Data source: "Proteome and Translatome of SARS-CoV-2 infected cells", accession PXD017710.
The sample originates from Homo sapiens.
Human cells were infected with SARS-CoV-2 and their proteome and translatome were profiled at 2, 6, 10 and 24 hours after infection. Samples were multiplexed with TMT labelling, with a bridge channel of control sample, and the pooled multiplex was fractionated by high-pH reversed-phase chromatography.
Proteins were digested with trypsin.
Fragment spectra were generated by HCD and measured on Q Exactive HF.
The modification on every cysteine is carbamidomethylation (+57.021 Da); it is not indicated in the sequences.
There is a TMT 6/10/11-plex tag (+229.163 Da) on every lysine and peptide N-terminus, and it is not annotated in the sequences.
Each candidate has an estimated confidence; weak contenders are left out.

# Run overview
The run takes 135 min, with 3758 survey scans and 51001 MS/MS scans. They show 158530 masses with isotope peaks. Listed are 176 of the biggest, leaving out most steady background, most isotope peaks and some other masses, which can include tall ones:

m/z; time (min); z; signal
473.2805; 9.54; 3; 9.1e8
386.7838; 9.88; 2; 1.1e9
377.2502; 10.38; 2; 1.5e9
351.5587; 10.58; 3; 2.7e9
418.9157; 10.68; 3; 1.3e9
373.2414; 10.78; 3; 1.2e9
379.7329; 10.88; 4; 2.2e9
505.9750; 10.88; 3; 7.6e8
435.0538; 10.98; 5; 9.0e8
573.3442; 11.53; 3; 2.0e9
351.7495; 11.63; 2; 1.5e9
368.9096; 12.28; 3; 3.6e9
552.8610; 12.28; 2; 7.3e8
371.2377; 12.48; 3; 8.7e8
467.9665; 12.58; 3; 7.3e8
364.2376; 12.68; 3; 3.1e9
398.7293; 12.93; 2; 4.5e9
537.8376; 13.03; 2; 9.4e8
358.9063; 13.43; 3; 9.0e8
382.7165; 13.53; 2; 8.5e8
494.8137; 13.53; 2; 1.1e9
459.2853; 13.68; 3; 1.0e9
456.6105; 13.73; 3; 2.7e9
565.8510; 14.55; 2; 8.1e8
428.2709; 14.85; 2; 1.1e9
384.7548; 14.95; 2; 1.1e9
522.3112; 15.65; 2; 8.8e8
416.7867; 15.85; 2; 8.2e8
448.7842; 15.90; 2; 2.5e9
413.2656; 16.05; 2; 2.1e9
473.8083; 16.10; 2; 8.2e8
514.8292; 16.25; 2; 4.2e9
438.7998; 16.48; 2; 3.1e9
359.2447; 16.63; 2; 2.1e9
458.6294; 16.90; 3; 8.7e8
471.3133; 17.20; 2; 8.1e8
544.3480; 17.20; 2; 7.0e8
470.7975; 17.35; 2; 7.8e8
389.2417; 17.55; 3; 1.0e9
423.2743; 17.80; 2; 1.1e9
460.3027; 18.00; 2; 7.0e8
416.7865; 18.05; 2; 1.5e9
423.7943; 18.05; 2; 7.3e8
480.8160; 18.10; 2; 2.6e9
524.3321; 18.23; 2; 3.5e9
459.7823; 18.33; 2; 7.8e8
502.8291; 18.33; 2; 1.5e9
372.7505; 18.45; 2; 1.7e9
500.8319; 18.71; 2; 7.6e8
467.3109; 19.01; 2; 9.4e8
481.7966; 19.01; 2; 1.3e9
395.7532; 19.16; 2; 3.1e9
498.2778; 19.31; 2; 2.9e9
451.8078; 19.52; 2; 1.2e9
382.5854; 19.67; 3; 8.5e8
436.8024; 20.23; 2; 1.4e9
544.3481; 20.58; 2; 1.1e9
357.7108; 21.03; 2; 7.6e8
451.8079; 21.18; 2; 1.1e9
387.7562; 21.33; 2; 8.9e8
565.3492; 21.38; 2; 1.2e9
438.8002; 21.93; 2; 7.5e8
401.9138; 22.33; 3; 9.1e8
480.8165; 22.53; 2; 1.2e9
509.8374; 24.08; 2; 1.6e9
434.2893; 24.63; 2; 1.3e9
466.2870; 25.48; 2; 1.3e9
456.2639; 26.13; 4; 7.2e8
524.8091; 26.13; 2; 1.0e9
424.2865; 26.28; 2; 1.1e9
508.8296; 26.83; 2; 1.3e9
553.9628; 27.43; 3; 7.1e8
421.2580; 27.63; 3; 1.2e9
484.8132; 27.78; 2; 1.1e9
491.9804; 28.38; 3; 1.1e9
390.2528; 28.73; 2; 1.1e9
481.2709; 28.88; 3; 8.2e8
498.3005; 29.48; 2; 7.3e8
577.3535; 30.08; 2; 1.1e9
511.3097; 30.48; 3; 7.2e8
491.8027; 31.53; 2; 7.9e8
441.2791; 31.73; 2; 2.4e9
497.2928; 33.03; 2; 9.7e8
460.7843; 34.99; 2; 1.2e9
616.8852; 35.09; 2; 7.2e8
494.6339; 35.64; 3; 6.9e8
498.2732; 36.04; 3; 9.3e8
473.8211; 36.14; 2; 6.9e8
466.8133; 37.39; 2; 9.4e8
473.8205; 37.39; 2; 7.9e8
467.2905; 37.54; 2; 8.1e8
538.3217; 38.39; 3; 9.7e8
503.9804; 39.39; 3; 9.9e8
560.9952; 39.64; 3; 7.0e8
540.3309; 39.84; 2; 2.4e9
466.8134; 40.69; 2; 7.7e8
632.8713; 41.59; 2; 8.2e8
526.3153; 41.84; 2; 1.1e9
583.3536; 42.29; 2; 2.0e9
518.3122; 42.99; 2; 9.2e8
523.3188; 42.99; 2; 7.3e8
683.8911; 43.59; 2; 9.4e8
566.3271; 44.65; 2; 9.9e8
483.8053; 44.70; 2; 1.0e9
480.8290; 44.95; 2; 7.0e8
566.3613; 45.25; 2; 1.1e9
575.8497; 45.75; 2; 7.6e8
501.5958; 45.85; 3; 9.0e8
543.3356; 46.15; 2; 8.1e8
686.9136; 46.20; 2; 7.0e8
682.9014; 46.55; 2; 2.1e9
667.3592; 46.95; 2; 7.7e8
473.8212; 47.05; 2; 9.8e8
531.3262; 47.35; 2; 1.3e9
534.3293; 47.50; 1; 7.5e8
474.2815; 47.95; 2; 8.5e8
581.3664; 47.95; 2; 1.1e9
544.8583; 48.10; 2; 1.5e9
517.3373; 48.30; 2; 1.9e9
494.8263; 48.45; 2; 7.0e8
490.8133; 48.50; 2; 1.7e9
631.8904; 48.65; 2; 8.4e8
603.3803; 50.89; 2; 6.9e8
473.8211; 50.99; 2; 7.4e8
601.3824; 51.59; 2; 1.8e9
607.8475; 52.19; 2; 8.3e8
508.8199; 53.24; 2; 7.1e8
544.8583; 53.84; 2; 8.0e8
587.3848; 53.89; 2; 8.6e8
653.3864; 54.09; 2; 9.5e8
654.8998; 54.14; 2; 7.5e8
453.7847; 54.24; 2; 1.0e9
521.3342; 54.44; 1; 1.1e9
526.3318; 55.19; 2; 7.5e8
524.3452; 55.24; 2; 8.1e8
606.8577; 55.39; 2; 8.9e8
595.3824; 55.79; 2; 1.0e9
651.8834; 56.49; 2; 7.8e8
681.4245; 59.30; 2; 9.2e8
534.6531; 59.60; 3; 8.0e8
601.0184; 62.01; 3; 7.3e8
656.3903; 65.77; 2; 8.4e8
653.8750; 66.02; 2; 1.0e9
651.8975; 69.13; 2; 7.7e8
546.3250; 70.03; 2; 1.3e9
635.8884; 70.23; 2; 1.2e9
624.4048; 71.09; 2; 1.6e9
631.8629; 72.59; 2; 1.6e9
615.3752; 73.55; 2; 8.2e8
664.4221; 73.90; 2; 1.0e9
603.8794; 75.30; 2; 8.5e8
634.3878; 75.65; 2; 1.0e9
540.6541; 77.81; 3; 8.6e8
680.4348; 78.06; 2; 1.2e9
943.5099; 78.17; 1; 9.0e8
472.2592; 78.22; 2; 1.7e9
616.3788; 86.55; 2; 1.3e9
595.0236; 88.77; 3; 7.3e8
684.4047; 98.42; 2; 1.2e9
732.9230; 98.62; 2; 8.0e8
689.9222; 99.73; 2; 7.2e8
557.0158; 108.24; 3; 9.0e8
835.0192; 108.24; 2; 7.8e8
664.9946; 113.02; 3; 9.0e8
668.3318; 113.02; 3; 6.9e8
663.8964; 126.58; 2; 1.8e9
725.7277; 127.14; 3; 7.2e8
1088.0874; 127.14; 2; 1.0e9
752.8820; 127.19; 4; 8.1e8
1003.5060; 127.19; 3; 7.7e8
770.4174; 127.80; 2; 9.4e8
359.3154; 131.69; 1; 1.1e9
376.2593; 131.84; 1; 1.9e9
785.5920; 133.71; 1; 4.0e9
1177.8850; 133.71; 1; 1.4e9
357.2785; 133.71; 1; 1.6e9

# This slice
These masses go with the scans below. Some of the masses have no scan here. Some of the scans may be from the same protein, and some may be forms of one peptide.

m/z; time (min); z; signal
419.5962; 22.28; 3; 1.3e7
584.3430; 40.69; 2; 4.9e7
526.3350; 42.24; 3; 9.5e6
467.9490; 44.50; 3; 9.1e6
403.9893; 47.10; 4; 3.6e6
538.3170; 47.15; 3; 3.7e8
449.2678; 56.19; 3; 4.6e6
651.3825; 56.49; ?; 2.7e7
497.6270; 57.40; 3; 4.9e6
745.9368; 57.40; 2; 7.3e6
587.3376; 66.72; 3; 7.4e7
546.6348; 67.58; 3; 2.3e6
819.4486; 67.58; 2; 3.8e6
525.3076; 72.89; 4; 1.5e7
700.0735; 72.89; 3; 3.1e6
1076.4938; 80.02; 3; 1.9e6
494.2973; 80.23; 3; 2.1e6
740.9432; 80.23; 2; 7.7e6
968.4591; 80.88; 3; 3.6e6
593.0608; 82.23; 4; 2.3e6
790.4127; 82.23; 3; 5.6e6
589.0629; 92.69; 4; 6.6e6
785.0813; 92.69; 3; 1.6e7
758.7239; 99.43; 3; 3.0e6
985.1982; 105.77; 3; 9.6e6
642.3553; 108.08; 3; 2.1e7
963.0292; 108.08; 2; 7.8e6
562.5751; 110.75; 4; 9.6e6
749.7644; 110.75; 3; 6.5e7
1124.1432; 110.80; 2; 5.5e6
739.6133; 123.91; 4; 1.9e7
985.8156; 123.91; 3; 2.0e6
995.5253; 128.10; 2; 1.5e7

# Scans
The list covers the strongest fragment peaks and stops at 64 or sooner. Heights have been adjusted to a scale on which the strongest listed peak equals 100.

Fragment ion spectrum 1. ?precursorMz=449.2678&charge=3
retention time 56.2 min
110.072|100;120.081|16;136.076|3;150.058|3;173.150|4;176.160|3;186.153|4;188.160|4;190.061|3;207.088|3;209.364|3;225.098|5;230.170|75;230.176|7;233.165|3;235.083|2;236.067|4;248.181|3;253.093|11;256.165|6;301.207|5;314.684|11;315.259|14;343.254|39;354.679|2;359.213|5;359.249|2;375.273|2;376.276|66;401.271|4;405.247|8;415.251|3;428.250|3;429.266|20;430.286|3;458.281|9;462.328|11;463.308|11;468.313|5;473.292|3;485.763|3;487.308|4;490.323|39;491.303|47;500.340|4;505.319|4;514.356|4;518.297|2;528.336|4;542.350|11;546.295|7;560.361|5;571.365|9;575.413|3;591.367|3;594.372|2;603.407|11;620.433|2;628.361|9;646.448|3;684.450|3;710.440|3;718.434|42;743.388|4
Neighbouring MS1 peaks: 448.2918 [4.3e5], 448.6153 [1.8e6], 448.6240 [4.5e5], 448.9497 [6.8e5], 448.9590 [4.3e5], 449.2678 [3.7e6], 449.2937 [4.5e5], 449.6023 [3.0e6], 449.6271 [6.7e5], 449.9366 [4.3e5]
Putative peptide: LFLDHDK [near certain, 99%]
Source protein: Retinoblastoma-associated protein (RB1, P06400)
Identified fragments: {"immonium H": 110.072, "immonium F": 120.081, "int. DH-CO": 225.098, "whole tag": 230.170, "int. DH": 253.093, "y3++": 314.684, "a1": 315.259, "b1": 343.254, "y1-NH3": 359.249, "y1": 376.276, "b5++": 428.250, "a2": 462.328, "y2-H2O": 473.292, "b6++": 485.763, "b2": 490.323, "y2": 491.303, "a3": 575.413, "b3": 603.407, "y3": 628.361, "b4": 718.434, "y4": 743.388}

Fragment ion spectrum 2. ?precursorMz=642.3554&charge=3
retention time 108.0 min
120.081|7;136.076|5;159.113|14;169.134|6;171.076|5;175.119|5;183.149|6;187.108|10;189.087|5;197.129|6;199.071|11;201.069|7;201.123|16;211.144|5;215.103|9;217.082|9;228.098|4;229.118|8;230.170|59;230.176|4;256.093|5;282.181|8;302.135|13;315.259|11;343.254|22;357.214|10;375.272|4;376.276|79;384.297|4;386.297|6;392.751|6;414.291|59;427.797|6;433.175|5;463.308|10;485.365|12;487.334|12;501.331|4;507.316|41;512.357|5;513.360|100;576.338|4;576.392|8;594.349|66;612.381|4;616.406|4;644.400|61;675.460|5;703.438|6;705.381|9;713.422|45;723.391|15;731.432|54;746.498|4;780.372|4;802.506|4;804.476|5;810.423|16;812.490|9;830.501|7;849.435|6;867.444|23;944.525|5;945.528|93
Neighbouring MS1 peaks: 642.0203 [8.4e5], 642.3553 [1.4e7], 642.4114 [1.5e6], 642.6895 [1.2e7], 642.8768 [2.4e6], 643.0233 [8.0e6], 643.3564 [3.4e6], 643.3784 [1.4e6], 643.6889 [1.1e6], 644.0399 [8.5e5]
Putative peptide: LAVMSVDLGSESMK [near certain, 99%]
Source protein: Hypoxia up-regulated protein 1 (HYOU1, Q9Y4L1)
Identified fragments: {"int. SV-CO": 159.113, "int. SV": 187.108, "int. SE-CO": 189.087, "int. SE-H2O": 199.071, "int. DL-CO": 201.123, "int. VD": 215.103, "int. SE": 217.082, "int. DL": 229.118, "whole tag": 230.170, "int. SVD": 302.135, "a1": 315.259, "b1": 343.254, "y1": 376.276, "a2": 386.297, "b2": 414.291, "int. MSVD": 433.175, "a3": 485.365, "y2": 507.316, "b3": 513.360, "y3-H2O": 576.338, "y3": 594.349, "a4": 616.406, "b4": 644.400, "a5": 703.438, "y4-H2O": 705.381, "b5-H2O": 713.422, "y4": 723.391, "b5": 731.432, "a6": 802.506, "y5": 810.423, "b6-H2O": 812.490, "b6": 830.501, "y6-H2O": 849.435, "y6": 867.444, "b7": 945.528}

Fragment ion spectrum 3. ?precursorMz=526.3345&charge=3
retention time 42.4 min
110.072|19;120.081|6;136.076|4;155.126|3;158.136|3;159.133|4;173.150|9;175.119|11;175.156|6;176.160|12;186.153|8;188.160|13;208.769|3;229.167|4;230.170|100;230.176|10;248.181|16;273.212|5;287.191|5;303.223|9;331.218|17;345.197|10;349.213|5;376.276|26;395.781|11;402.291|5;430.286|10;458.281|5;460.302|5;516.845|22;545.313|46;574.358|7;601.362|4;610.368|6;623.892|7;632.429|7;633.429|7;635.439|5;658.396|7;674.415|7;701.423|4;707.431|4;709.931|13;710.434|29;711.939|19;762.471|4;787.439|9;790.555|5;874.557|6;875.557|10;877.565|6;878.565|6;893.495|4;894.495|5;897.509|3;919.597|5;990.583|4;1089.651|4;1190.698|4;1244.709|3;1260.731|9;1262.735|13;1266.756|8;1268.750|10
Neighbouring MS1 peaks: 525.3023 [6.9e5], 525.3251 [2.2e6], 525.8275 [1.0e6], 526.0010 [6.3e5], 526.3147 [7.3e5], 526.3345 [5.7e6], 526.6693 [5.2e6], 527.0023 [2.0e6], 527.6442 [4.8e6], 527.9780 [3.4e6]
Putative peptide: TVDIEGKK [near certain, 99%]
Source protein: Ras-related protein Rab-13 (RAB13, P51153)
Identified fragments: {"whole tag": 230.170, "a1": 303.223, "b1": 331.218, "y1": 376.276, "y3++": 395.781, "a2": 402.291, "b2": 430.286, "y4++": 460.302, "y5++": 516.845, "b3": 545.313, "y6++": 574.358, "b7++": 601.362, "y7++": 623.892, "b4": 658.396, "b5": 787.439, "y3": 790.555, "y4": 919.597}

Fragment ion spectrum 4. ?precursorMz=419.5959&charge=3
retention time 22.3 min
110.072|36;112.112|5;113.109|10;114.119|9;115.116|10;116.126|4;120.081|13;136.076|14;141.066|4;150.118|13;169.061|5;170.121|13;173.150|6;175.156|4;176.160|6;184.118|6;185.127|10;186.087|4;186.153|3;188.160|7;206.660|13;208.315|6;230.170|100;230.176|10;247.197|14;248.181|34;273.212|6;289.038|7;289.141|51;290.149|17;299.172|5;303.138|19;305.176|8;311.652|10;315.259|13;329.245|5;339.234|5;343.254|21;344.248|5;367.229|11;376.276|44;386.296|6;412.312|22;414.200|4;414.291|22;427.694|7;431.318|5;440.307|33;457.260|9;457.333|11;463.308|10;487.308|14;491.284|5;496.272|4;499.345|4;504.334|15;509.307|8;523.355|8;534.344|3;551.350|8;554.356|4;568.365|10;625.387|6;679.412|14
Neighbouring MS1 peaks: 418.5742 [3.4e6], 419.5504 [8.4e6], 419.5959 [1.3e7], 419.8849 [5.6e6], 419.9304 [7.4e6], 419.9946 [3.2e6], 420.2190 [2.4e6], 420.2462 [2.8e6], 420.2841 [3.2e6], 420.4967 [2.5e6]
Putative peptide: no confident match

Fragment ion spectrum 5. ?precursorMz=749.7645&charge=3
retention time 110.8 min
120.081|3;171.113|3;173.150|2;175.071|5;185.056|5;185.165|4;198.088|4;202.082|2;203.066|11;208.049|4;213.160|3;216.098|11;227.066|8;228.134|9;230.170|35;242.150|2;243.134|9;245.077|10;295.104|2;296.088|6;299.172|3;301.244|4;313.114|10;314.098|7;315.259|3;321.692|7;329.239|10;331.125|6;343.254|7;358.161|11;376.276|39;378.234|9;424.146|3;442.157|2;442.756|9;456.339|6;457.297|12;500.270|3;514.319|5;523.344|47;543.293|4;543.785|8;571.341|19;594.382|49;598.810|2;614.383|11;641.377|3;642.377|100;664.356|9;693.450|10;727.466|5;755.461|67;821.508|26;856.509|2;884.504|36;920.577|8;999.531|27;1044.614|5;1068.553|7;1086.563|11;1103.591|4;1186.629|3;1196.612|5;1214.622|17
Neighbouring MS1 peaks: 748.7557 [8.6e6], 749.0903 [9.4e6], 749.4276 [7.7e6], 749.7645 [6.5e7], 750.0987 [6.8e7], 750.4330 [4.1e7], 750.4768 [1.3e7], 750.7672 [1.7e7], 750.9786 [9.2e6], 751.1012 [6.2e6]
Putative peptide: VQGGALEDSQLVAGVAFK [near certain, 99%]
Source protein: T-complex protein 1 subunit eta (CCT7, Q99832)
Identified fragments: {"immonium F": 120.081, "int. VA": 171.113, "int. DS-CO": 175.071, "int. DS-H2O": 185.056, "int. LV-CO": 185.165, "int. SQ-H2O": 198.088, "int. DS": 203.066, "int. LV": 213.160, "int. SQ": 216.098, "int. ED-H2O": 227.066, "int. VAG": 228.134, "whole tag": 230.170, "int. QL": 242.150, "int. LE": 243.134, "int. ED": 245.077, "int. GGAL": 299.172, "a1": 301.244, "int. DSQ-H2O": 313.114, "b1": 329.239, "int. DSQ": 331.125, "int. LED": 358.161, "y1": 376.276, "b2": 457.297, "b3": 514.319, "y2": 523.344, "b4": 571.341, "y3": 594.382, "a5": 614.383, "b5": 642.377, "y4": 693.450, "a6": 727.466, "b6": 755.461, "y6": 821.508, "a7": 856.509, "b7": 884.504, "y7": 920.577, "b8": 999.531, "b9-H2O": 1068.553, "b9": 1086.563, "a10": 1186.629, "b10-H2O": 1196.612, "b10": 1214.622}

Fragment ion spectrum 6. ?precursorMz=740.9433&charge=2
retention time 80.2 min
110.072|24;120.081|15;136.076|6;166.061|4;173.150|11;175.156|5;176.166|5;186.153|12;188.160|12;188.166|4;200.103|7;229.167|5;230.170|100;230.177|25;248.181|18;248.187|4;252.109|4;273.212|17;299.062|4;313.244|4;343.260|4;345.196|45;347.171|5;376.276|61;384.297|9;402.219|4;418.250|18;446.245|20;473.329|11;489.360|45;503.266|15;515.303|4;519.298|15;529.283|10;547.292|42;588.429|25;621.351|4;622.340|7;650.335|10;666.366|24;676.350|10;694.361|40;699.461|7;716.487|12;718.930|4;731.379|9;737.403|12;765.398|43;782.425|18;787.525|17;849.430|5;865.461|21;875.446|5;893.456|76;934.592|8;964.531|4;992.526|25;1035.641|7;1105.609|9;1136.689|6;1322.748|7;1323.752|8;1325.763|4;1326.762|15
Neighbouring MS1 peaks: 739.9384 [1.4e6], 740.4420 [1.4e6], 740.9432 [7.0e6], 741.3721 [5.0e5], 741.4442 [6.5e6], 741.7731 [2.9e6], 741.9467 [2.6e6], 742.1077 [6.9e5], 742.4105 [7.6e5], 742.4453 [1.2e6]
Putative peptide: DTTFAQVLK [near certain, 99%]
Source protein: CCR4-NOT transcription complex subunit 9 (CNOT9, Q92600)
Identified fragments: {"immonium F": 120.081, "int. AQ": 200.103, "whole tag": 230.170, "b1": 345.196, "int. FAQ": 347.171, "y1": 376.276, "a2": 418.250, "b2": 446.245, "y2": 489.360, "a3": 519.298, "b3-H2O": 529.283, "b3": 547.292, "y3": 588.429, "a4": 666.366, "b4-H2O": 676.350, "b4": 694.361, "y4-NH3": 699.461, "y4": 716.487, "a5": 737.403, "b5": 765.398, "y5": 787.525, "a6": 865.461, "b6-H2O": 875.446, "b6": 893.456, "y6": 934.592, "a7": 964.531, "b7": 992.526, "y7": 1035.641, "b8": 1105.609, "y8": 1136.689}

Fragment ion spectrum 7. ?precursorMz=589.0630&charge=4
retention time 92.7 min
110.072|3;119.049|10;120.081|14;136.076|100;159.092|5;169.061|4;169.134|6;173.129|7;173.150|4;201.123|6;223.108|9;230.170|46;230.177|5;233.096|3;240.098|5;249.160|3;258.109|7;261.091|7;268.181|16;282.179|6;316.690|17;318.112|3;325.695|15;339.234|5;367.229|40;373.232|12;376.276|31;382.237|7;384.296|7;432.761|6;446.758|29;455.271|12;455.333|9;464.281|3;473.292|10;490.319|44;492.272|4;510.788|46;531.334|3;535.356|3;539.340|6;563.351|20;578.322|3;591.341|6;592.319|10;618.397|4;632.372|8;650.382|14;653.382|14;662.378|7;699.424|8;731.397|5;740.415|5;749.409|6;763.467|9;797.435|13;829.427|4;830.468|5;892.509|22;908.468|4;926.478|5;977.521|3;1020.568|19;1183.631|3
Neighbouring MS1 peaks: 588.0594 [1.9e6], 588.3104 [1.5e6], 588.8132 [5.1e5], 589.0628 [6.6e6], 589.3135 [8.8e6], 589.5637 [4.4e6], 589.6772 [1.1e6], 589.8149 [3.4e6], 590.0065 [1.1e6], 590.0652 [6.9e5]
Putative peptide: HPVSLEQYLMEGSYNK [near certain, 99%]
Source protein: 26S proteasome non-ATPase regulatory subunit 8 (PSMD8, P48556)
Identified fragments: {"immonium H": 110.072, "immonium Y": 136.076, "int. SL-CO": 173.129, "int. SL": 201.123, "whole tag": 230.170, "int. ME-CO": 233.096, "int. EQ-H2O": 240.098, "int. EQ": 258.109, "int. ME": 261.091, "b3++": 282.179, "b4-H2O++": 316.690, "int. MEG": 318.112, "b4++": 325.695, "a1": 339.234, "b1": 367.229, "b5-H2O++": 373.232, "y1": 376.276, "b5++": 382.237, "b6++": 446.758, "b2": 464.281, "y2-NH3": 473.292, "y2": 490.319, "b7++": 510.788, "a3": 535.356, "b3": 563.351, "b8++": 592.319, "b4-H2O": 632.372, "b4": 650.382, "y3": 653.382, "y4": 740.415, "b5": 763.467, "y5": 797.435, "b6": 892.509, "y6-H2O": 908.468, "y6": 926.478, "b7": 1020.568, "b8": 1183.631}

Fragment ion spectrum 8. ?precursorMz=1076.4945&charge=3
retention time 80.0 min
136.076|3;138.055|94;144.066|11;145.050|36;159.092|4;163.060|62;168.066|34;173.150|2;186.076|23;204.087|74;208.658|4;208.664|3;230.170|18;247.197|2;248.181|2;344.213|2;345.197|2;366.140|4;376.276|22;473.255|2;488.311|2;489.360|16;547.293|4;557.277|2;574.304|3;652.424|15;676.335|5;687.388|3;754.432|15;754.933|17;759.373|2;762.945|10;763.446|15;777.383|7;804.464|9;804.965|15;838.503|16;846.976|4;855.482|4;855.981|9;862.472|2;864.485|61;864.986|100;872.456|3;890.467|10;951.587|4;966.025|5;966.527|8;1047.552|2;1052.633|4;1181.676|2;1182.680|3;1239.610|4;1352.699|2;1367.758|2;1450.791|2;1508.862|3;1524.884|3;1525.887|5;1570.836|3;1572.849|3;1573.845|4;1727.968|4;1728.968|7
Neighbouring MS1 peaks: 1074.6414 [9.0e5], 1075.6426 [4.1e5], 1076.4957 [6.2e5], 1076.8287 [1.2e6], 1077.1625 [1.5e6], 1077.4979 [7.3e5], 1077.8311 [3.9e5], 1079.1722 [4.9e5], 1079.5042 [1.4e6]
Putative peptide: N(HexNAc2Hex8)ETIWYLK [very likely, 90%]
Source protein: V-type proton ATPase subunit e 1 (ATP6V0E1, O15342)
Identified fragments: {"immonium Y": 136.076, "HexNAc fragment": 138.055, "HexNAc fragment": 144.066, "immonium W": 159.092, "HexNAc-2H2O": 168.066, "HexNAc-H2O": 186.076, "HexNAc": 204.087, "whole tag": 230.170, "b1": 344.213, "HexHexNAc": 366.140, "y1": 376.276, "b2": 473.255, "y2": 489.360, "b3-NH3": 557.277, "b3": 574.304, "y3": 652.424, "b4": 687.388, "Y0++": 762.945, "Y0++ isotope": 763.446, "y4": 838.503, "Y1++": 864.485, "Y1++ isotope": 864.986, "y5": 951.587, "Y2++": 966.025, "Y2++ isotope": 966.527, "y6": 1052.633, "y7": 1181.676, "y7 isotope": 1182.680, "Y0": 1524.884, "Y0 isotope": 1525.887, "Y1": 1727.968, "Y1 isotope": 1728.968}

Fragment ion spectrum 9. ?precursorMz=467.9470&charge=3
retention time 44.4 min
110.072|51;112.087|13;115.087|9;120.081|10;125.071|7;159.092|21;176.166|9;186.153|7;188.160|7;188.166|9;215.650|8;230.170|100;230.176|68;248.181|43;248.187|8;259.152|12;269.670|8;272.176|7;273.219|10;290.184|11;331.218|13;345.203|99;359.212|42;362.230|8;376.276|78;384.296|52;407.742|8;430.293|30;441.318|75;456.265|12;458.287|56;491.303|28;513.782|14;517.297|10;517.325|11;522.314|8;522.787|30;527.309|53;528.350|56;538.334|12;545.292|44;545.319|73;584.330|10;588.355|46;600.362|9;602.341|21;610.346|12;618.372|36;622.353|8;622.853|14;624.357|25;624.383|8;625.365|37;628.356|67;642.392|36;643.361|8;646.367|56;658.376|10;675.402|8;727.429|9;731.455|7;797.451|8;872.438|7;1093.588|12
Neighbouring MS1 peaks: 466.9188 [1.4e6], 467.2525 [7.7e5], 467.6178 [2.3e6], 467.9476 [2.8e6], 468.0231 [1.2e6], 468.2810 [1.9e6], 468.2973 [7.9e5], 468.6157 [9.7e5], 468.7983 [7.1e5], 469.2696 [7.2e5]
Putative peptide: EWIRPDK [near certain, 99%]
Source protein: Distal membrane-arm assembly complex protein 2 (DMAC2, Q9NW81)
Identified fragments: {"immonium R-NH3": 112.087, "immonium W": 159.092, "whole tag": 230.170, "a1": 331.218, "b1": 359.212, "y1": 376.276, "b4++": 407.742, "b5++": 456.265, "y2": 491.303, "b6++": 513.782, "a2": 517.297, "y6++": 522.314, "b2": 545.292, "y3": 588.355, "b3": 658.376, "y4-NH3": 727.429, "b4-NH3": 797.451}

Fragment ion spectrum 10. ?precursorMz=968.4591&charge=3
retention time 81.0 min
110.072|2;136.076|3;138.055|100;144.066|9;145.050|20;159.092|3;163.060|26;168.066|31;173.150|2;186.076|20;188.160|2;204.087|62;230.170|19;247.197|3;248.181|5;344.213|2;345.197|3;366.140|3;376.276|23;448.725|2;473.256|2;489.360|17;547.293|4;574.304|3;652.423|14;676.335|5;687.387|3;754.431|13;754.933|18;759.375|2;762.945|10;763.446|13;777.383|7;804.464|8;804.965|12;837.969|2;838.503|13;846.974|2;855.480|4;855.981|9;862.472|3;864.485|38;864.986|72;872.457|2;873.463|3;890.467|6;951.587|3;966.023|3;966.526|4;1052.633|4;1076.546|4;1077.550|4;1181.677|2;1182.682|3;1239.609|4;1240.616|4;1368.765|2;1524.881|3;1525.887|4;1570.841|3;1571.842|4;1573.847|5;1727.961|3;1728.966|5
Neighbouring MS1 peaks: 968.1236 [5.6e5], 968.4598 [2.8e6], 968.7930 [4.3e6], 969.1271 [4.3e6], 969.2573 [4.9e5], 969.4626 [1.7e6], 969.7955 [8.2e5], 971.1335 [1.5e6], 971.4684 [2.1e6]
Putative peptide: N(HexNAc2Hex6)ETIWYLK [very likely, 90%]
Source protein: V-type proton ATPase subunit e 1 (ATP6V0E1, O15342)
Identified fragments: {"immonium Y": 136.076, "HexNAc fragment": 138.055, "HexNAc fragment": 144.066, "immonium W": 159.092, "HexNAc-2H2O": 168.066, "HexNAc-H2O": 186.076, "HexNAc": 204.087, "whole tag": 230.170, "b1": 344.213, "HexHexNAc": 366.140, "y1": 376.276, "b2": 473.256, "y2": 489.360, "b3": 574.304, "y3": 652.423, "b4": 687.387, "Y0++": 762.945, "Y0++ isotope": 763.446, "y4": 838.503, "Y1++": 864.485, "Y1++ isotope": 864.986, "b5": 873.463, "y5": 951.587, "Y2++": 966.023, "Y2++ isotope": 966.526, "y6": 1052.633, "y7": 1181.677, "y7 isotope": 1182.682, "Y0": 1524.881, "Y0 isotope": 1525.887, "Y1": 1727.961, "Y1 isotope": 1728.966}

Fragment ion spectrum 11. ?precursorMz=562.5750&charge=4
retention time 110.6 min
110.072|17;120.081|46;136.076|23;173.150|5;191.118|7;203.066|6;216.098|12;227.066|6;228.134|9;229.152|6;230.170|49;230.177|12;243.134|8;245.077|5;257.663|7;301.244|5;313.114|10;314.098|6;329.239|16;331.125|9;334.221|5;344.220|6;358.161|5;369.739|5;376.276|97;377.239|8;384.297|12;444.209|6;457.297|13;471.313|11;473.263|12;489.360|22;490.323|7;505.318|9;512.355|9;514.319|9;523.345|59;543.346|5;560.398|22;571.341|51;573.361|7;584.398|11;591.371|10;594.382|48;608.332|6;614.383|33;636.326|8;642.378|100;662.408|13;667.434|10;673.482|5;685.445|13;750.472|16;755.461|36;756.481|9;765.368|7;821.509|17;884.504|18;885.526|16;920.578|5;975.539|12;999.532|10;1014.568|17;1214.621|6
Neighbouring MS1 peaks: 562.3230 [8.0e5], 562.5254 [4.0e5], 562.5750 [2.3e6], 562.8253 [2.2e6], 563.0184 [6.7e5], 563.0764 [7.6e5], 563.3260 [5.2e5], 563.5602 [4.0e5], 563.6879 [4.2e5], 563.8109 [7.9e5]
Same neutral mass as scan 5, at another charge and at about the same time. Shared peaks include that scan's b7, b8, b10, y1, y2, y3, y6 and y7.
Putative peptide: VQGGALEDSQLVAGVAFK [near certain, 99%]
Source protein: T-complex protein 1 subunit eta (CCT7, Q99832)
Identified fragments: {"immonium F": 120.081, "int. DS": 203.066, "int. SQ": 216.098, "int. ED-H2O": 227.066, "int. VAG": 228.134, "whole tag": 230.170, "int. LE": 243.134, "int. ED": 245.077, "a1": 301.244, "int. DSQ-H2O": 313.114, "b1": 329.239, "int. DSQ": 331.125, "int. LED": 358.161, "y1": 376.276, "int. DSQL": 444.209, "b2": 457.297, "b3": 514.319, "y2": 523.345, "a4": 543.346, "b4": 571.341, "y3": 594.382, "a5": 614.383, "b5": 642.378, "y5": 750.472, "b6": 755.461, "y6": 821.509, "b7": 884.504, "y7": 920.578, "b8": 999.532, "b10": 1214.621}

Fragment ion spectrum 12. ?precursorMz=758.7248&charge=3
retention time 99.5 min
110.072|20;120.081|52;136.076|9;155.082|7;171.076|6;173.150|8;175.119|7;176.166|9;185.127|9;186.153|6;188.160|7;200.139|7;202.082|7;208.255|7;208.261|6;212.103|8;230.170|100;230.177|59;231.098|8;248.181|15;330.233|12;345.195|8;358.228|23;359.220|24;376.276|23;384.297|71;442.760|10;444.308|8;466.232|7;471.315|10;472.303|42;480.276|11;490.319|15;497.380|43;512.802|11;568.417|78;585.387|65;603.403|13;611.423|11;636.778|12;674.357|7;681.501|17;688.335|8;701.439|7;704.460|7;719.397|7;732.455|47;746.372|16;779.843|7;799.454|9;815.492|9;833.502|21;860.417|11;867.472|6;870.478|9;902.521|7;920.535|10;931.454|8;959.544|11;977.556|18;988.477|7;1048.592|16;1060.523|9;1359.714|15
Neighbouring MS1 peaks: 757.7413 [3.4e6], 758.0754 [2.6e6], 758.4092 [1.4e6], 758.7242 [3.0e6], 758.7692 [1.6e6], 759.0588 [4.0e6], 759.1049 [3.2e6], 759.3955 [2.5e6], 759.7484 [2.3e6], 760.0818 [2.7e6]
Putative peptide: QLCDNAGFDATNILNK + a sodium ion in place of a proton (+21.982 Da) (site open) [likely, 75%]
Source protein: T-complex protein 1 subunit eta (CCT7, Q99832), if the peptide is right
Identified fragments: {"immonium F": 120.081, "whole tag": 230.170, "a1": 330.233, "b1": 358.228, "y1": 376.276, "b2": 471.315, "y2": 490.319, "y3": 603.403, "b4": 746.372, "b5": 860.417, "b6": 931.454, "b7": 988.477}

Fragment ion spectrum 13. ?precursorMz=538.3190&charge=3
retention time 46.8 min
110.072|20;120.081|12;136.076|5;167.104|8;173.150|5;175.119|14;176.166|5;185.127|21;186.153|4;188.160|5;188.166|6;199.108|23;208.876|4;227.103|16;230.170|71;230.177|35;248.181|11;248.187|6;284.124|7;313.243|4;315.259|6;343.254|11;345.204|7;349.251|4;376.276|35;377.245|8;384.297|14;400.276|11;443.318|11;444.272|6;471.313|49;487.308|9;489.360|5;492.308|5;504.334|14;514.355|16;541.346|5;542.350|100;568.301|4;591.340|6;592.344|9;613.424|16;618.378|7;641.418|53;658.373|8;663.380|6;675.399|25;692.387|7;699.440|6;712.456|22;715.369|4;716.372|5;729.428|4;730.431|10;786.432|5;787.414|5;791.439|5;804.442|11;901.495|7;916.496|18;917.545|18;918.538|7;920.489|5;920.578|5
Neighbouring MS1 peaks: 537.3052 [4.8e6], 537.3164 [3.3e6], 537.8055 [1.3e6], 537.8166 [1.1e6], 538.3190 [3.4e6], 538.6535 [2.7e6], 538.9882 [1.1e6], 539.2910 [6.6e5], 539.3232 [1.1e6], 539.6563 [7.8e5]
Putative peptide: LGAAVAPEGNQK [near certain, 99%]
Source protein: Distal membrane-arm assembly complex protein 2 (DMAC2, Q9NW81)
Identified fragments: {"int. PE-CO": 199.108, "int. PE": 227.103, "whole tag": 230.170, "int. PEG": 284.124, "a1": 315.259, "b1": 343.254, "y1": 376.276, "b2": 400.276, "a3": 443.318, "b3": 471.313, "y2-NH3": 487.308, "y2": 504.334, "a4": 514.355, "b4": 542.350, "a5": 613.424, "y3": 618.378, "b5": 641.418, "y4-NH3": 658.373, "y4": 675.399, "b6": 712.456, "y5-H2O": 786.432, "y5-NH3": 787.414, "y5": 804.442, "y6": 901.495}

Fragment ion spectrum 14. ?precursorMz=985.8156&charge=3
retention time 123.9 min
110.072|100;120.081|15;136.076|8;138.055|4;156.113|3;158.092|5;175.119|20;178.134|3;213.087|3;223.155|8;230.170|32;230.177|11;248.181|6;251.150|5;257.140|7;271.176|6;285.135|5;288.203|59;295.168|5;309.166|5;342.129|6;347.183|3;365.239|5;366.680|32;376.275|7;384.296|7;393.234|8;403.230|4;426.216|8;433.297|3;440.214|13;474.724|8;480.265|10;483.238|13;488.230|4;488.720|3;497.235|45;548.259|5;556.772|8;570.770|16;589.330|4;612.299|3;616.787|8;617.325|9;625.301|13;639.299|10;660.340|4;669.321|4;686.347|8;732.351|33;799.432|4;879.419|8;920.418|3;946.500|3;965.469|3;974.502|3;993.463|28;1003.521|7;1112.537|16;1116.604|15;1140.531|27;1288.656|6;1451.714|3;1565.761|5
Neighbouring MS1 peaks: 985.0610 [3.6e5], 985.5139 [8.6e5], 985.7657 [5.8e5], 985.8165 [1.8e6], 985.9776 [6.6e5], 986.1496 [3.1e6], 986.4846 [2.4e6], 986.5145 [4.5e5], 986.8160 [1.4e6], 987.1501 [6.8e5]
Putative peptide: YSHDFNFHINYGDLGFLGPEDLR [near certain, 99%]
Source protein: Hypoxia up-regulated protein 1 (HYOU1, Q9Y4L1)
Identified fragments: {"immonium H": 110.072, "immonium F": 120.081, "immonium Y": 136.076, "y1-NH3": 158.092, "y1": 175.119, "int. HI-CO": 223.155, "whole tag": 230.170, "int. HI": 251.150, "int. FH-CO": 257.140, "y2-NH3": 271.176, "int. FH": 285.135, "y2": 288.203, "b3++": 309.166, "int. PED": 342.129, "a1": 365.239, "b4++": 366.680, "b1": 393.234, "y3": 403.230, "b5++": 440.214, "b2": 480.265, "b6-H2O++": 488.230, "b6-NH3++": 488.720, "b6++": 497.235, "b7++": 570.770, "a3": 589.330, "y5-NH3": 612.299, "b3": 617.325, "b8++": 639.299, "y6-NH3": 669.321, "y6": 686.347, "b4": 732.351, "y7": 799.432, "b5": 879.419, "b13++": 920.418, "y8": 946.500, "a6": 965.469, "b6": 993.463, "y9": 1003.521, "y19++": 1112.537, "y10": 1116.604, "b7": 1140.531, "y12": 1288.656, "y13": 1451.714, "y14": 1565.761}

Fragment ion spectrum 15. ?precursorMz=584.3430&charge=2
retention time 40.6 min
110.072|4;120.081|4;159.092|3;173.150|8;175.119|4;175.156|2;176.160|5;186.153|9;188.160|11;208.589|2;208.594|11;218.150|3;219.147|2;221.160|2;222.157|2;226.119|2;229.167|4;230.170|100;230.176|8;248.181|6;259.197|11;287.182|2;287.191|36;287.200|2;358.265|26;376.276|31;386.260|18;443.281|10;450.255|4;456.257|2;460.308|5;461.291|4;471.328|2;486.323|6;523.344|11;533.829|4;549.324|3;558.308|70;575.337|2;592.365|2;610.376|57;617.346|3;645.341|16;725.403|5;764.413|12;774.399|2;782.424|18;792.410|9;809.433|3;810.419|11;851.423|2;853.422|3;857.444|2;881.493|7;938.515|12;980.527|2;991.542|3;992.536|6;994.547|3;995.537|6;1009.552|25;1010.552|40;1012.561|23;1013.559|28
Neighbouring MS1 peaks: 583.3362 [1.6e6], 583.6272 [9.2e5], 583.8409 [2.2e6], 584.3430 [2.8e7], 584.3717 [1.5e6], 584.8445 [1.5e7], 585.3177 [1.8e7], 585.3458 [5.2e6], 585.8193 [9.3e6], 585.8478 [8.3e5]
Putative peptide: GVGDSFK [near certain, 99%]
Source protein: Hypoxia up-regulated protein 1 (HYOU1, Q9Y4L1)
Identified fragments: {"immonium F": 120.081, "whole tag": 230.170, "a1": 259.197, "b1": 287.191, "a2": 358.265, "y1": 376.276, "b2": 386.260, "b3": 443.281, "y2": 523.344, "b4": 558.308, "prec-H2O++": 575.337, "y3-H2O": 592.365, "y3": 610.376, "a5": 617.346, "b5": 645.341, "y4": 725.403, "y5-H2O": 764.413, "b6-H2O": 774.399, "y5": 782.424, "b6": 792.410, "y6": 881.493}

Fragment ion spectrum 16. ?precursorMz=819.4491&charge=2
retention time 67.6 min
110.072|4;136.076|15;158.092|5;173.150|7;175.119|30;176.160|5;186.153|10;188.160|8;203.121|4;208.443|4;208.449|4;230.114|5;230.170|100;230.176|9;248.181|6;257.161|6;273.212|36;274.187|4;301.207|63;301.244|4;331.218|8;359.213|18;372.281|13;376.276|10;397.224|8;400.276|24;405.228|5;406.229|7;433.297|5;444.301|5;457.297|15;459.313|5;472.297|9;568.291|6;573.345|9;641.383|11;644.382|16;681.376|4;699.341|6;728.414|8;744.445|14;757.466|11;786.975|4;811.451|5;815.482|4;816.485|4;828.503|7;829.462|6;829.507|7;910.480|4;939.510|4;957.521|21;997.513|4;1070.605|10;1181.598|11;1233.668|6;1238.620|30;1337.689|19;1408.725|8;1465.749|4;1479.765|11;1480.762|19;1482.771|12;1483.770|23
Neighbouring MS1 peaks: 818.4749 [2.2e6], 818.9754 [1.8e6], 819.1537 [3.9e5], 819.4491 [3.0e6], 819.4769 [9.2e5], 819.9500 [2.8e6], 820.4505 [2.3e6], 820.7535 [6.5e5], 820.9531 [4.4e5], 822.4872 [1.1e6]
Putative peptide: AVGPSSTQLYMVR [near certain, 99%]
Source protein: Cytoplasmic FMR1-interacting protein 1 (CYFIP1, Q7L576)
Identified fragments: {"immonium Y": 136.076, "y1-NH3": 158.092, "y1": 175.119, "int. TQ": 230.114, "whole tag": 230.170, "y2-NH3": 257.161, "a1": 273.212, "y2": 274.187, "b1": 301.207, "a2": 372.281, "b2": 400.276, "y3": 405.228, "b3": 457.297, "y4": 568.291, "b5": 641.383, "y5": 681.376, "b6": 728.414, "b7-H2O": 811.451, "b7": 829.462, "y7": 910.480, "b8-H2O": 939.510, "b8": 957.521, "y8": 997.513, "b9": 1070.605, "y10": 1181.598, "b10": 1233.668, "y11": 1238.620, "y12": 1337.689}
Likely co-fragmented peptide: EITALAPSTM(ox)K (2+, m/z 818.47): y1 376.276, b2 472.297, b3 573.345, b4 644.382, b5 757.466, b6 828.503

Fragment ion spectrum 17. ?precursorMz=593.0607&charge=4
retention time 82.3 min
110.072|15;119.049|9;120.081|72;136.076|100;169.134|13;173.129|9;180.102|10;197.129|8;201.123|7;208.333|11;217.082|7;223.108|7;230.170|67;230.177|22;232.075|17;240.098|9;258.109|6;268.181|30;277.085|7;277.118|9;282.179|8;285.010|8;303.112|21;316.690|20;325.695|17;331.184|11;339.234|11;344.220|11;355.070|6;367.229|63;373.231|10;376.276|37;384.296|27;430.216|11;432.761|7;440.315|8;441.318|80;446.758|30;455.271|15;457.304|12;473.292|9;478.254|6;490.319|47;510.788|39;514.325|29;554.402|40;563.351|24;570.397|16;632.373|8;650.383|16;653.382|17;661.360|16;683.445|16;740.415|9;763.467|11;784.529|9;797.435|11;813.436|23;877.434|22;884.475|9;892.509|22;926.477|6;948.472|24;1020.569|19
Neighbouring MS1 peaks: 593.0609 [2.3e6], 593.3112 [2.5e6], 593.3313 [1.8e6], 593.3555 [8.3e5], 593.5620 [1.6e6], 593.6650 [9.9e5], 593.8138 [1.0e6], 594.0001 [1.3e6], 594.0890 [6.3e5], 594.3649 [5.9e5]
Compared with scan 7, this peptide measures about 15.99 Da heavier. Shared peaks include that scan's b7, b7++, y1, y2, y3, y4, y5 and y6.
Putative peptide: HPVSLEQYLM(ox)EGSYNK [near certain, 99%]
Source protein: 26S proteasome non-ATPase regulatory subunit 8 (PSMD8, P48556)
Identified fragments: {"immonium H": 110.072, "immonium Y": 136.076, "int. PV-CO": 169.134, "int. SL-CO": 173.129, "int. PV": 197.129, "int. SL": 201.123, "whole tag": 230.170, "int. EQ-H2O": 240.098, "int. EQ": 258.109, "int. M(ox)E": 277.085, "b3++": 282.179, "b4-H2O++": 316.690, "b4++": 325.695, "a1": 339.234, "b1": 367.229, "b5-H2O++": 373.231, "y1": 376.276, "b6++": 446.758, "y2-NH3": 473.292, "y2": 490.319, "b7++": 510.788, "b3": 563.351, "b4-H2O": 632.373, "b4": 650.383, "y3": 653.382, "y4": 740.415, "b5": 763.467, "y5": 797.435, "b6": 892.509, "y6": 926.477, "b7": 1020.569}

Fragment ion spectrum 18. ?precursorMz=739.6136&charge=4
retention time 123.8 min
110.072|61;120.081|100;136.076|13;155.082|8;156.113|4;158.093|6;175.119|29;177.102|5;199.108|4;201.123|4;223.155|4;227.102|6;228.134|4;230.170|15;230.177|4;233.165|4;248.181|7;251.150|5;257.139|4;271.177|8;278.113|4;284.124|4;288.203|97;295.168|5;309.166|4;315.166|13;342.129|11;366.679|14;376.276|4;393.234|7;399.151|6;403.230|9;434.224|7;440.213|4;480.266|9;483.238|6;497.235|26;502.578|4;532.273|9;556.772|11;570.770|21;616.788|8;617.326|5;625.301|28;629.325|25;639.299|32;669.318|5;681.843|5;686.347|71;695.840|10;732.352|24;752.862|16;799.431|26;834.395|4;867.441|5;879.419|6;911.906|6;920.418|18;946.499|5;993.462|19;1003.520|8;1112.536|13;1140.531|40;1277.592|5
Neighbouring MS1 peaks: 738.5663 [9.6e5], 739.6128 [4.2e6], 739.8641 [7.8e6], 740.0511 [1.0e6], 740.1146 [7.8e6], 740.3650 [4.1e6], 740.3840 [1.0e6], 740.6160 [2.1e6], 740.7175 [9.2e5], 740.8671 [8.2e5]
The same neutral mass as scan 14, at another charge and at about the same time. Recurring here: scan 14's y1, y2, y3, y6, y7, y8, y9 and y19++.
Putative peptide: YSHDFNFHINYGDLGFLGPEDLR [near certain, 99%]
Source protein: Hypoxia up-regulated protein 1 (HYOU1, Q9Y4L1)
Identified fragments: {"immonium H": 110.072, "immonium F": 120.081, "immonium Y": 136.076, "int. GP": 155.082, "y1-NH3": 158.093, "y1": 175.119, "int. PE-CO": 199.108, "int. HI-CO": 223.155, "int. PE": 227.102, "int. IN": 228.134, "whole tag": 230.170, "int. HI": 251.150, "y2-NH3": 271.177, "int. NY": 278.113, "int. GPE": 284.124, "y2": 288.203, "b3++": 309.166, "y5++": 315.166, "int. PED": 342.129, "b4++": 366.679, "b1": 393.234, "int. GPED": 399.151, "y3": 403.230, "b5++": 440.213, "b2": 480.266, "b6++": 497.235, "y4": 532.273, "b7++": 570.770, "b3": 617.326, "y5": 629.325, "b8++": 639.299, "y6-NH3": 669.318, "y6": 686.347, "b9++": 695.840, "b4": 732.352, "b10++": 752.862, "y7": 799.431, "b11++": 834.395, "b5": 879.419, "b13-NH3++": 911.906, "b13++": 920.418, "y8": 946.499, "b6": 993.462, "y9": 1003.520, "y19++": 1112.536, "b7": 1140.531, "b8": 1277.592}

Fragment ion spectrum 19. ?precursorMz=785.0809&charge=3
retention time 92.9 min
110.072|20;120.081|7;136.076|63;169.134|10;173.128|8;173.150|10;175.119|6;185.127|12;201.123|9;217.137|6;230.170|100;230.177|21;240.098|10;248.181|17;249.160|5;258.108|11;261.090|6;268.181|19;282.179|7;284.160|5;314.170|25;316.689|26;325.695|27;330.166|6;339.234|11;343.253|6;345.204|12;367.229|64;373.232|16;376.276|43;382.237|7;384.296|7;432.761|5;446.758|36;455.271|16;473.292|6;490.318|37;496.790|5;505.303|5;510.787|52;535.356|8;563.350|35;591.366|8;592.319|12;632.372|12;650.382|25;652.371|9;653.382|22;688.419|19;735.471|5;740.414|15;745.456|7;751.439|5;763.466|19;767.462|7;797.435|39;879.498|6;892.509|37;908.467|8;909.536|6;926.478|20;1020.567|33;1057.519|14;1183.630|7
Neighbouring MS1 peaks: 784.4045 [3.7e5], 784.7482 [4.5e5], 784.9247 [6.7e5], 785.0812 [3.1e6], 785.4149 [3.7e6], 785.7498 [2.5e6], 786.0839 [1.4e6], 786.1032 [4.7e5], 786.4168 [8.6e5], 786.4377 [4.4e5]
Same neutral mass as scan 7, in a different charge state and at about the same time. The peaks in common include that scan's b8, b8++, y1, y2, y3, y4, y5 and y6.
Putative peptide: HPVSLEQYLMEGSYNK [near certain, 99%]
Source protein: 26S proteasome non-ATPase regulatory subunit 8 (PSMD8, P48556)
Identified fragments: {"immonium H": 110.072, "immonium Y": 136.076, "int. SL-CO": 173.128, "int. SL": 201.123, "whole tag": 230.170, "int. EQ-H2O": 240.098, "int. EQ": 258.108, "int. ME": 261.090, "b3++": 282.179, "int. PVS": 284.160, "b4-H2O++": 316.689, "b4++": 325.695, "int. SLE": 330.166, "a1": 339.234, "b1": 367.229, "b5-H2O++": 373.232, "y1": 376.276, "b5++": 382.237, "b6++": 446.758, "y2-NH3": 473.292, "y2": 490.318, "b7++": 510.787, "a3": 535.356, "b3": 563.350, "b8++": 592.319, "b4-H2O": 632.372, "b4": 650.382, "y3": 653.382, "a5": 735.471, "y4": 740.414, "b5-H2O": 745.456, "b5": 763.466, "y5": 797.435, "b6": 892.509, "y6-H2O": 908.467, "y6": 926.478, "b7": 1020.567, "y7": 1057.519, "b8": 1183.630}

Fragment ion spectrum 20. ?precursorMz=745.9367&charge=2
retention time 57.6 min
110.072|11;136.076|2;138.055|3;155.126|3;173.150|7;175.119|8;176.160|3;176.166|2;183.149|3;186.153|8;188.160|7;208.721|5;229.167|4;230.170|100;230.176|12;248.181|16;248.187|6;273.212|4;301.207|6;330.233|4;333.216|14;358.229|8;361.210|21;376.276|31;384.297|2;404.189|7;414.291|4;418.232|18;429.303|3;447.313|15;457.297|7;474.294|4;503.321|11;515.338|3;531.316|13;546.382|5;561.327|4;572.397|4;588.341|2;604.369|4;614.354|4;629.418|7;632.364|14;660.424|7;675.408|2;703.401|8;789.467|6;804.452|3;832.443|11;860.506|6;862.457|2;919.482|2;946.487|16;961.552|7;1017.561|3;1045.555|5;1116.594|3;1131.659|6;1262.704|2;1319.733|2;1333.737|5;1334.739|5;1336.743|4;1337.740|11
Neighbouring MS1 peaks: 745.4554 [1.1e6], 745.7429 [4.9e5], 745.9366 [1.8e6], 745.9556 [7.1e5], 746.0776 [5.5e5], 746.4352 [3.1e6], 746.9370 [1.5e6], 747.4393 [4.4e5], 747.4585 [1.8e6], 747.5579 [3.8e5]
Putative peptide: MISATEGPVK [near certain, 99%]
Source protein: MTOR-associated protein MEAK7 (MEAK7, Q6P9B6)
Identified fragments: {"whole tag": 230.170, "a1": 333.216, "b1": 361.210, "y1": 376.276, "b2": 474.294, "b3": 561.327, "y3": 572.397, "a4": 604.369, "b4-H2O": 614.354, "y4": 629.418, "b4": 632.364, "b6": 862.457, "b7": 919.482}

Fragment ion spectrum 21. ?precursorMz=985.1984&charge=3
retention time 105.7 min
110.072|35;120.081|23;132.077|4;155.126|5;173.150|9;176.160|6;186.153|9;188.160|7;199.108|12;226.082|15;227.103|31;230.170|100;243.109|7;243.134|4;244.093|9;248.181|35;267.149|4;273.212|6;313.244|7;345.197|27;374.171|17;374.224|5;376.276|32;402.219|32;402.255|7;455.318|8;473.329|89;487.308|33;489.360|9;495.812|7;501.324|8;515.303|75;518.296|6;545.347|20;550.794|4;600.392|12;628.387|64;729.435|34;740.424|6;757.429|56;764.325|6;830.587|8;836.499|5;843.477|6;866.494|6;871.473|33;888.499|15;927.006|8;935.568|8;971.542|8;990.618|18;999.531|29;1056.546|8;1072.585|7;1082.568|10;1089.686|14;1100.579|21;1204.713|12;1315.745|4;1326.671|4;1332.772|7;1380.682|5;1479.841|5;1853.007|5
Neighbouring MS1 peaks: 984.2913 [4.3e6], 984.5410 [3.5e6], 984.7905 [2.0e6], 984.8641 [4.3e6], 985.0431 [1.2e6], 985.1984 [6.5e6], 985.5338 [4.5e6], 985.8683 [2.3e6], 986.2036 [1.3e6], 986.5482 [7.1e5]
Putative peptide: no reliable match

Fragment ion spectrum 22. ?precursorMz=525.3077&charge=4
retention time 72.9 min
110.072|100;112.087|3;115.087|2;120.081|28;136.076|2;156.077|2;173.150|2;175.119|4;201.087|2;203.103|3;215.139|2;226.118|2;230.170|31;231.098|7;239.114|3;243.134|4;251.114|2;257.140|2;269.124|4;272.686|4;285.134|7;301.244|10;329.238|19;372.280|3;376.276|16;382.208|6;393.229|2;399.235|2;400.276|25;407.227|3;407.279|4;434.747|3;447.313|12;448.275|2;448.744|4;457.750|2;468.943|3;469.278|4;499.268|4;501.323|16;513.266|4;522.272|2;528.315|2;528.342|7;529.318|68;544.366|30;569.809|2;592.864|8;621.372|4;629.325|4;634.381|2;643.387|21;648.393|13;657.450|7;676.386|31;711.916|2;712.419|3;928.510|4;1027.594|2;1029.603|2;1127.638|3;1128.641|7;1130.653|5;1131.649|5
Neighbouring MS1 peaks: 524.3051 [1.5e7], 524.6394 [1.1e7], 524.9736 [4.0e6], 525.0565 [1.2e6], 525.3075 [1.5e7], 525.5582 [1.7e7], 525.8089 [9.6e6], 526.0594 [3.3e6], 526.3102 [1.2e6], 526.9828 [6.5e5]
Putative peptide: VAEFHTELERLPAK [near certain, 99%]
Source protein: 26S proteasome non-ATPase regulatory subunit 8 (PSMD8, P48556)
Identified fragments: {"immonium H": 110.072, "immonium R-NH3": 112.087, "immonium F": 120.081, "int. AE": 201.087, "int. TE-CO": 203.103, "int. EL-CO": 215.139, "whole tag": 230.170, "int. TE": 231.098, "int. HT": 239.114, "int. EL": 243.134, "int. FH-CO": 257.140, "y3++": 272.686, "int. FH": 285.134, "a1": 301.244, "b1": 329.238, "a2": 372.280, "y1": 376.276, "y11++++": 393.229, "int. LER": 399.235, "b2": 400.276, "b5++": 407.227, "y5++": 407.279, "y2": 447.313, "b6-H2O++": 448.744, "b6++": 457.750, "a3": 501.323, "b7-H2O++": 513.266, "b7++": 522.272, "y7++": 528.342, "b3": 529.318, "y3": 544.366, "b8-H2O++": 569.809, "y8++": 592.864, "y9-H2O++": 634.381, "y9++": 643.387, "a4": 648.393, "y4": 657.450, "b4": 676.386, "y10++": 711.916, "y10++ isotope": 712.419}

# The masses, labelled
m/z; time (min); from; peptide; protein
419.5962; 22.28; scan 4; unknown; -
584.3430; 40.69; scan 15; GVGDSFK; HYOU1
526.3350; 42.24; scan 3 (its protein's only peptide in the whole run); TVDIEGKK; RAB13 (rests on one peptide)
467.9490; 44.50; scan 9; EWIRPDK; DMAC2
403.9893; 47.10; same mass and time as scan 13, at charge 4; LGAAVAPEGNQK; DMAC2
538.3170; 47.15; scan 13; LGAAVAPEGNQK; DMAC2
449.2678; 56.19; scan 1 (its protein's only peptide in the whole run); LFLDHDK; RB1 (rests on one peptide)
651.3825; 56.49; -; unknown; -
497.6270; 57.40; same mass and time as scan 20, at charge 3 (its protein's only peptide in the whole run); MISATEGPVK; MEAK7 (rests on one peptide)
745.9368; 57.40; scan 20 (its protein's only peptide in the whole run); MISATEGPVK; MEAK7 (rests on one peptide)
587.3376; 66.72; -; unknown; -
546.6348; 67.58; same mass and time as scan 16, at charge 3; AVGPSSTQLYMVR; CYFIP1
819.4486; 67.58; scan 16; AVGPSSTQLYMVR; CYFIP1
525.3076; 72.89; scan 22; VAEFHTELERLPAK; PSMD8
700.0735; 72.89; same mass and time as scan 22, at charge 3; VAEFHTELERLPAK; PSMD8
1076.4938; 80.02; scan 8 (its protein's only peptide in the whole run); N(HexNAc2Hex8)ETIWYLK; ATP6V0E1 (rests on one peptide)
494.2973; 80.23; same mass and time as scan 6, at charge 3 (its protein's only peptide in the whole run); DTTFAQVLK; CNOT9 (rests on one peptide)
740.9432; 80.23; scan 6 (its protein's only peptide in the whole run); DTTFAQVLK; CNOT9 (rests on one peptide)
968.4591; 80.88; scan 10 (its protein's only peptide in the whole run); N(HexNAc2Hex6)ETIWYLK; ATP6V0E1 (rests on one peptide)
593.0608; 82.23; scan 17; HPVSLEQYLM(ox)EGSYNK; PSMD8
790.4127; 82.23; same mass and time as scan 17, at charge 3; HPVSLEQYLM(ox)EGSYNK; PSMD8
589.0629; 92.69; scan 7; HPVSLEQYLMEGSYNK; PSMD8
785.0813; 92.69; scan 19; HPVSLEQYLMEGSYNK; PSMD8
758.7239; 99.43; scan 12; QLCDNAGFDATNILNK with a sodium ion in place of a proton (+21.982 Da) (unlocalised) (uncertain); CCT7, if the peptide is right
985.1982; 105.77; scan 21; unknown; -
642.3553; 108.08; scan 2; LAVMSVDLGSESMK; HYOU1
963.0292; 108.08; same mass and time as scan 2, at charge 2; LAVMSVDLGSESMK; HYOU1
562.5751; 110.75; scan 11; VQGGALEDSQLVAGVAFK; CCT7
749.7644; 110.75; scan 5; VQGGALEDSQLVAGVAFK; CCT7
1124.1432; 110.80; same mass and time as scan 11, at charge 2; VQGGALEDSQLVAGVAFK; CCT7
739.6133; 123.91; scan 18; YSHDFNFHINYGDLGFLGPEDLR; HYOU1
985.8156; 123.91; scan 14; YSHDFNFHINYGDLGFLGPEDLR; HYOU1
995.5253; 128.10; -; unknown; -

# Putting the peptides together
- Scans 2, 14, 15 and 18: 3 peptides of Hypoxia up-regulated protein 1 (HYOU1, Q9Y4L1). These scans cover residues 33-46, 487-509 and 523-529 of its 999 residues.
- Scans 7, 17, 19 and 22: 2 peptides of 26S proteasome non-ATPase regulatory subunit 8 (PSMD8, P48556). These scans cover residues 205-218 and 228-243 of its 350 residues.
- Scans 9 and 13: 2 peptides of Distal membrane-arm assembly complex protein 2 (DMAC2, Q9NW81). These scans cover residues 25-36 and 104-110 of its 257 residues.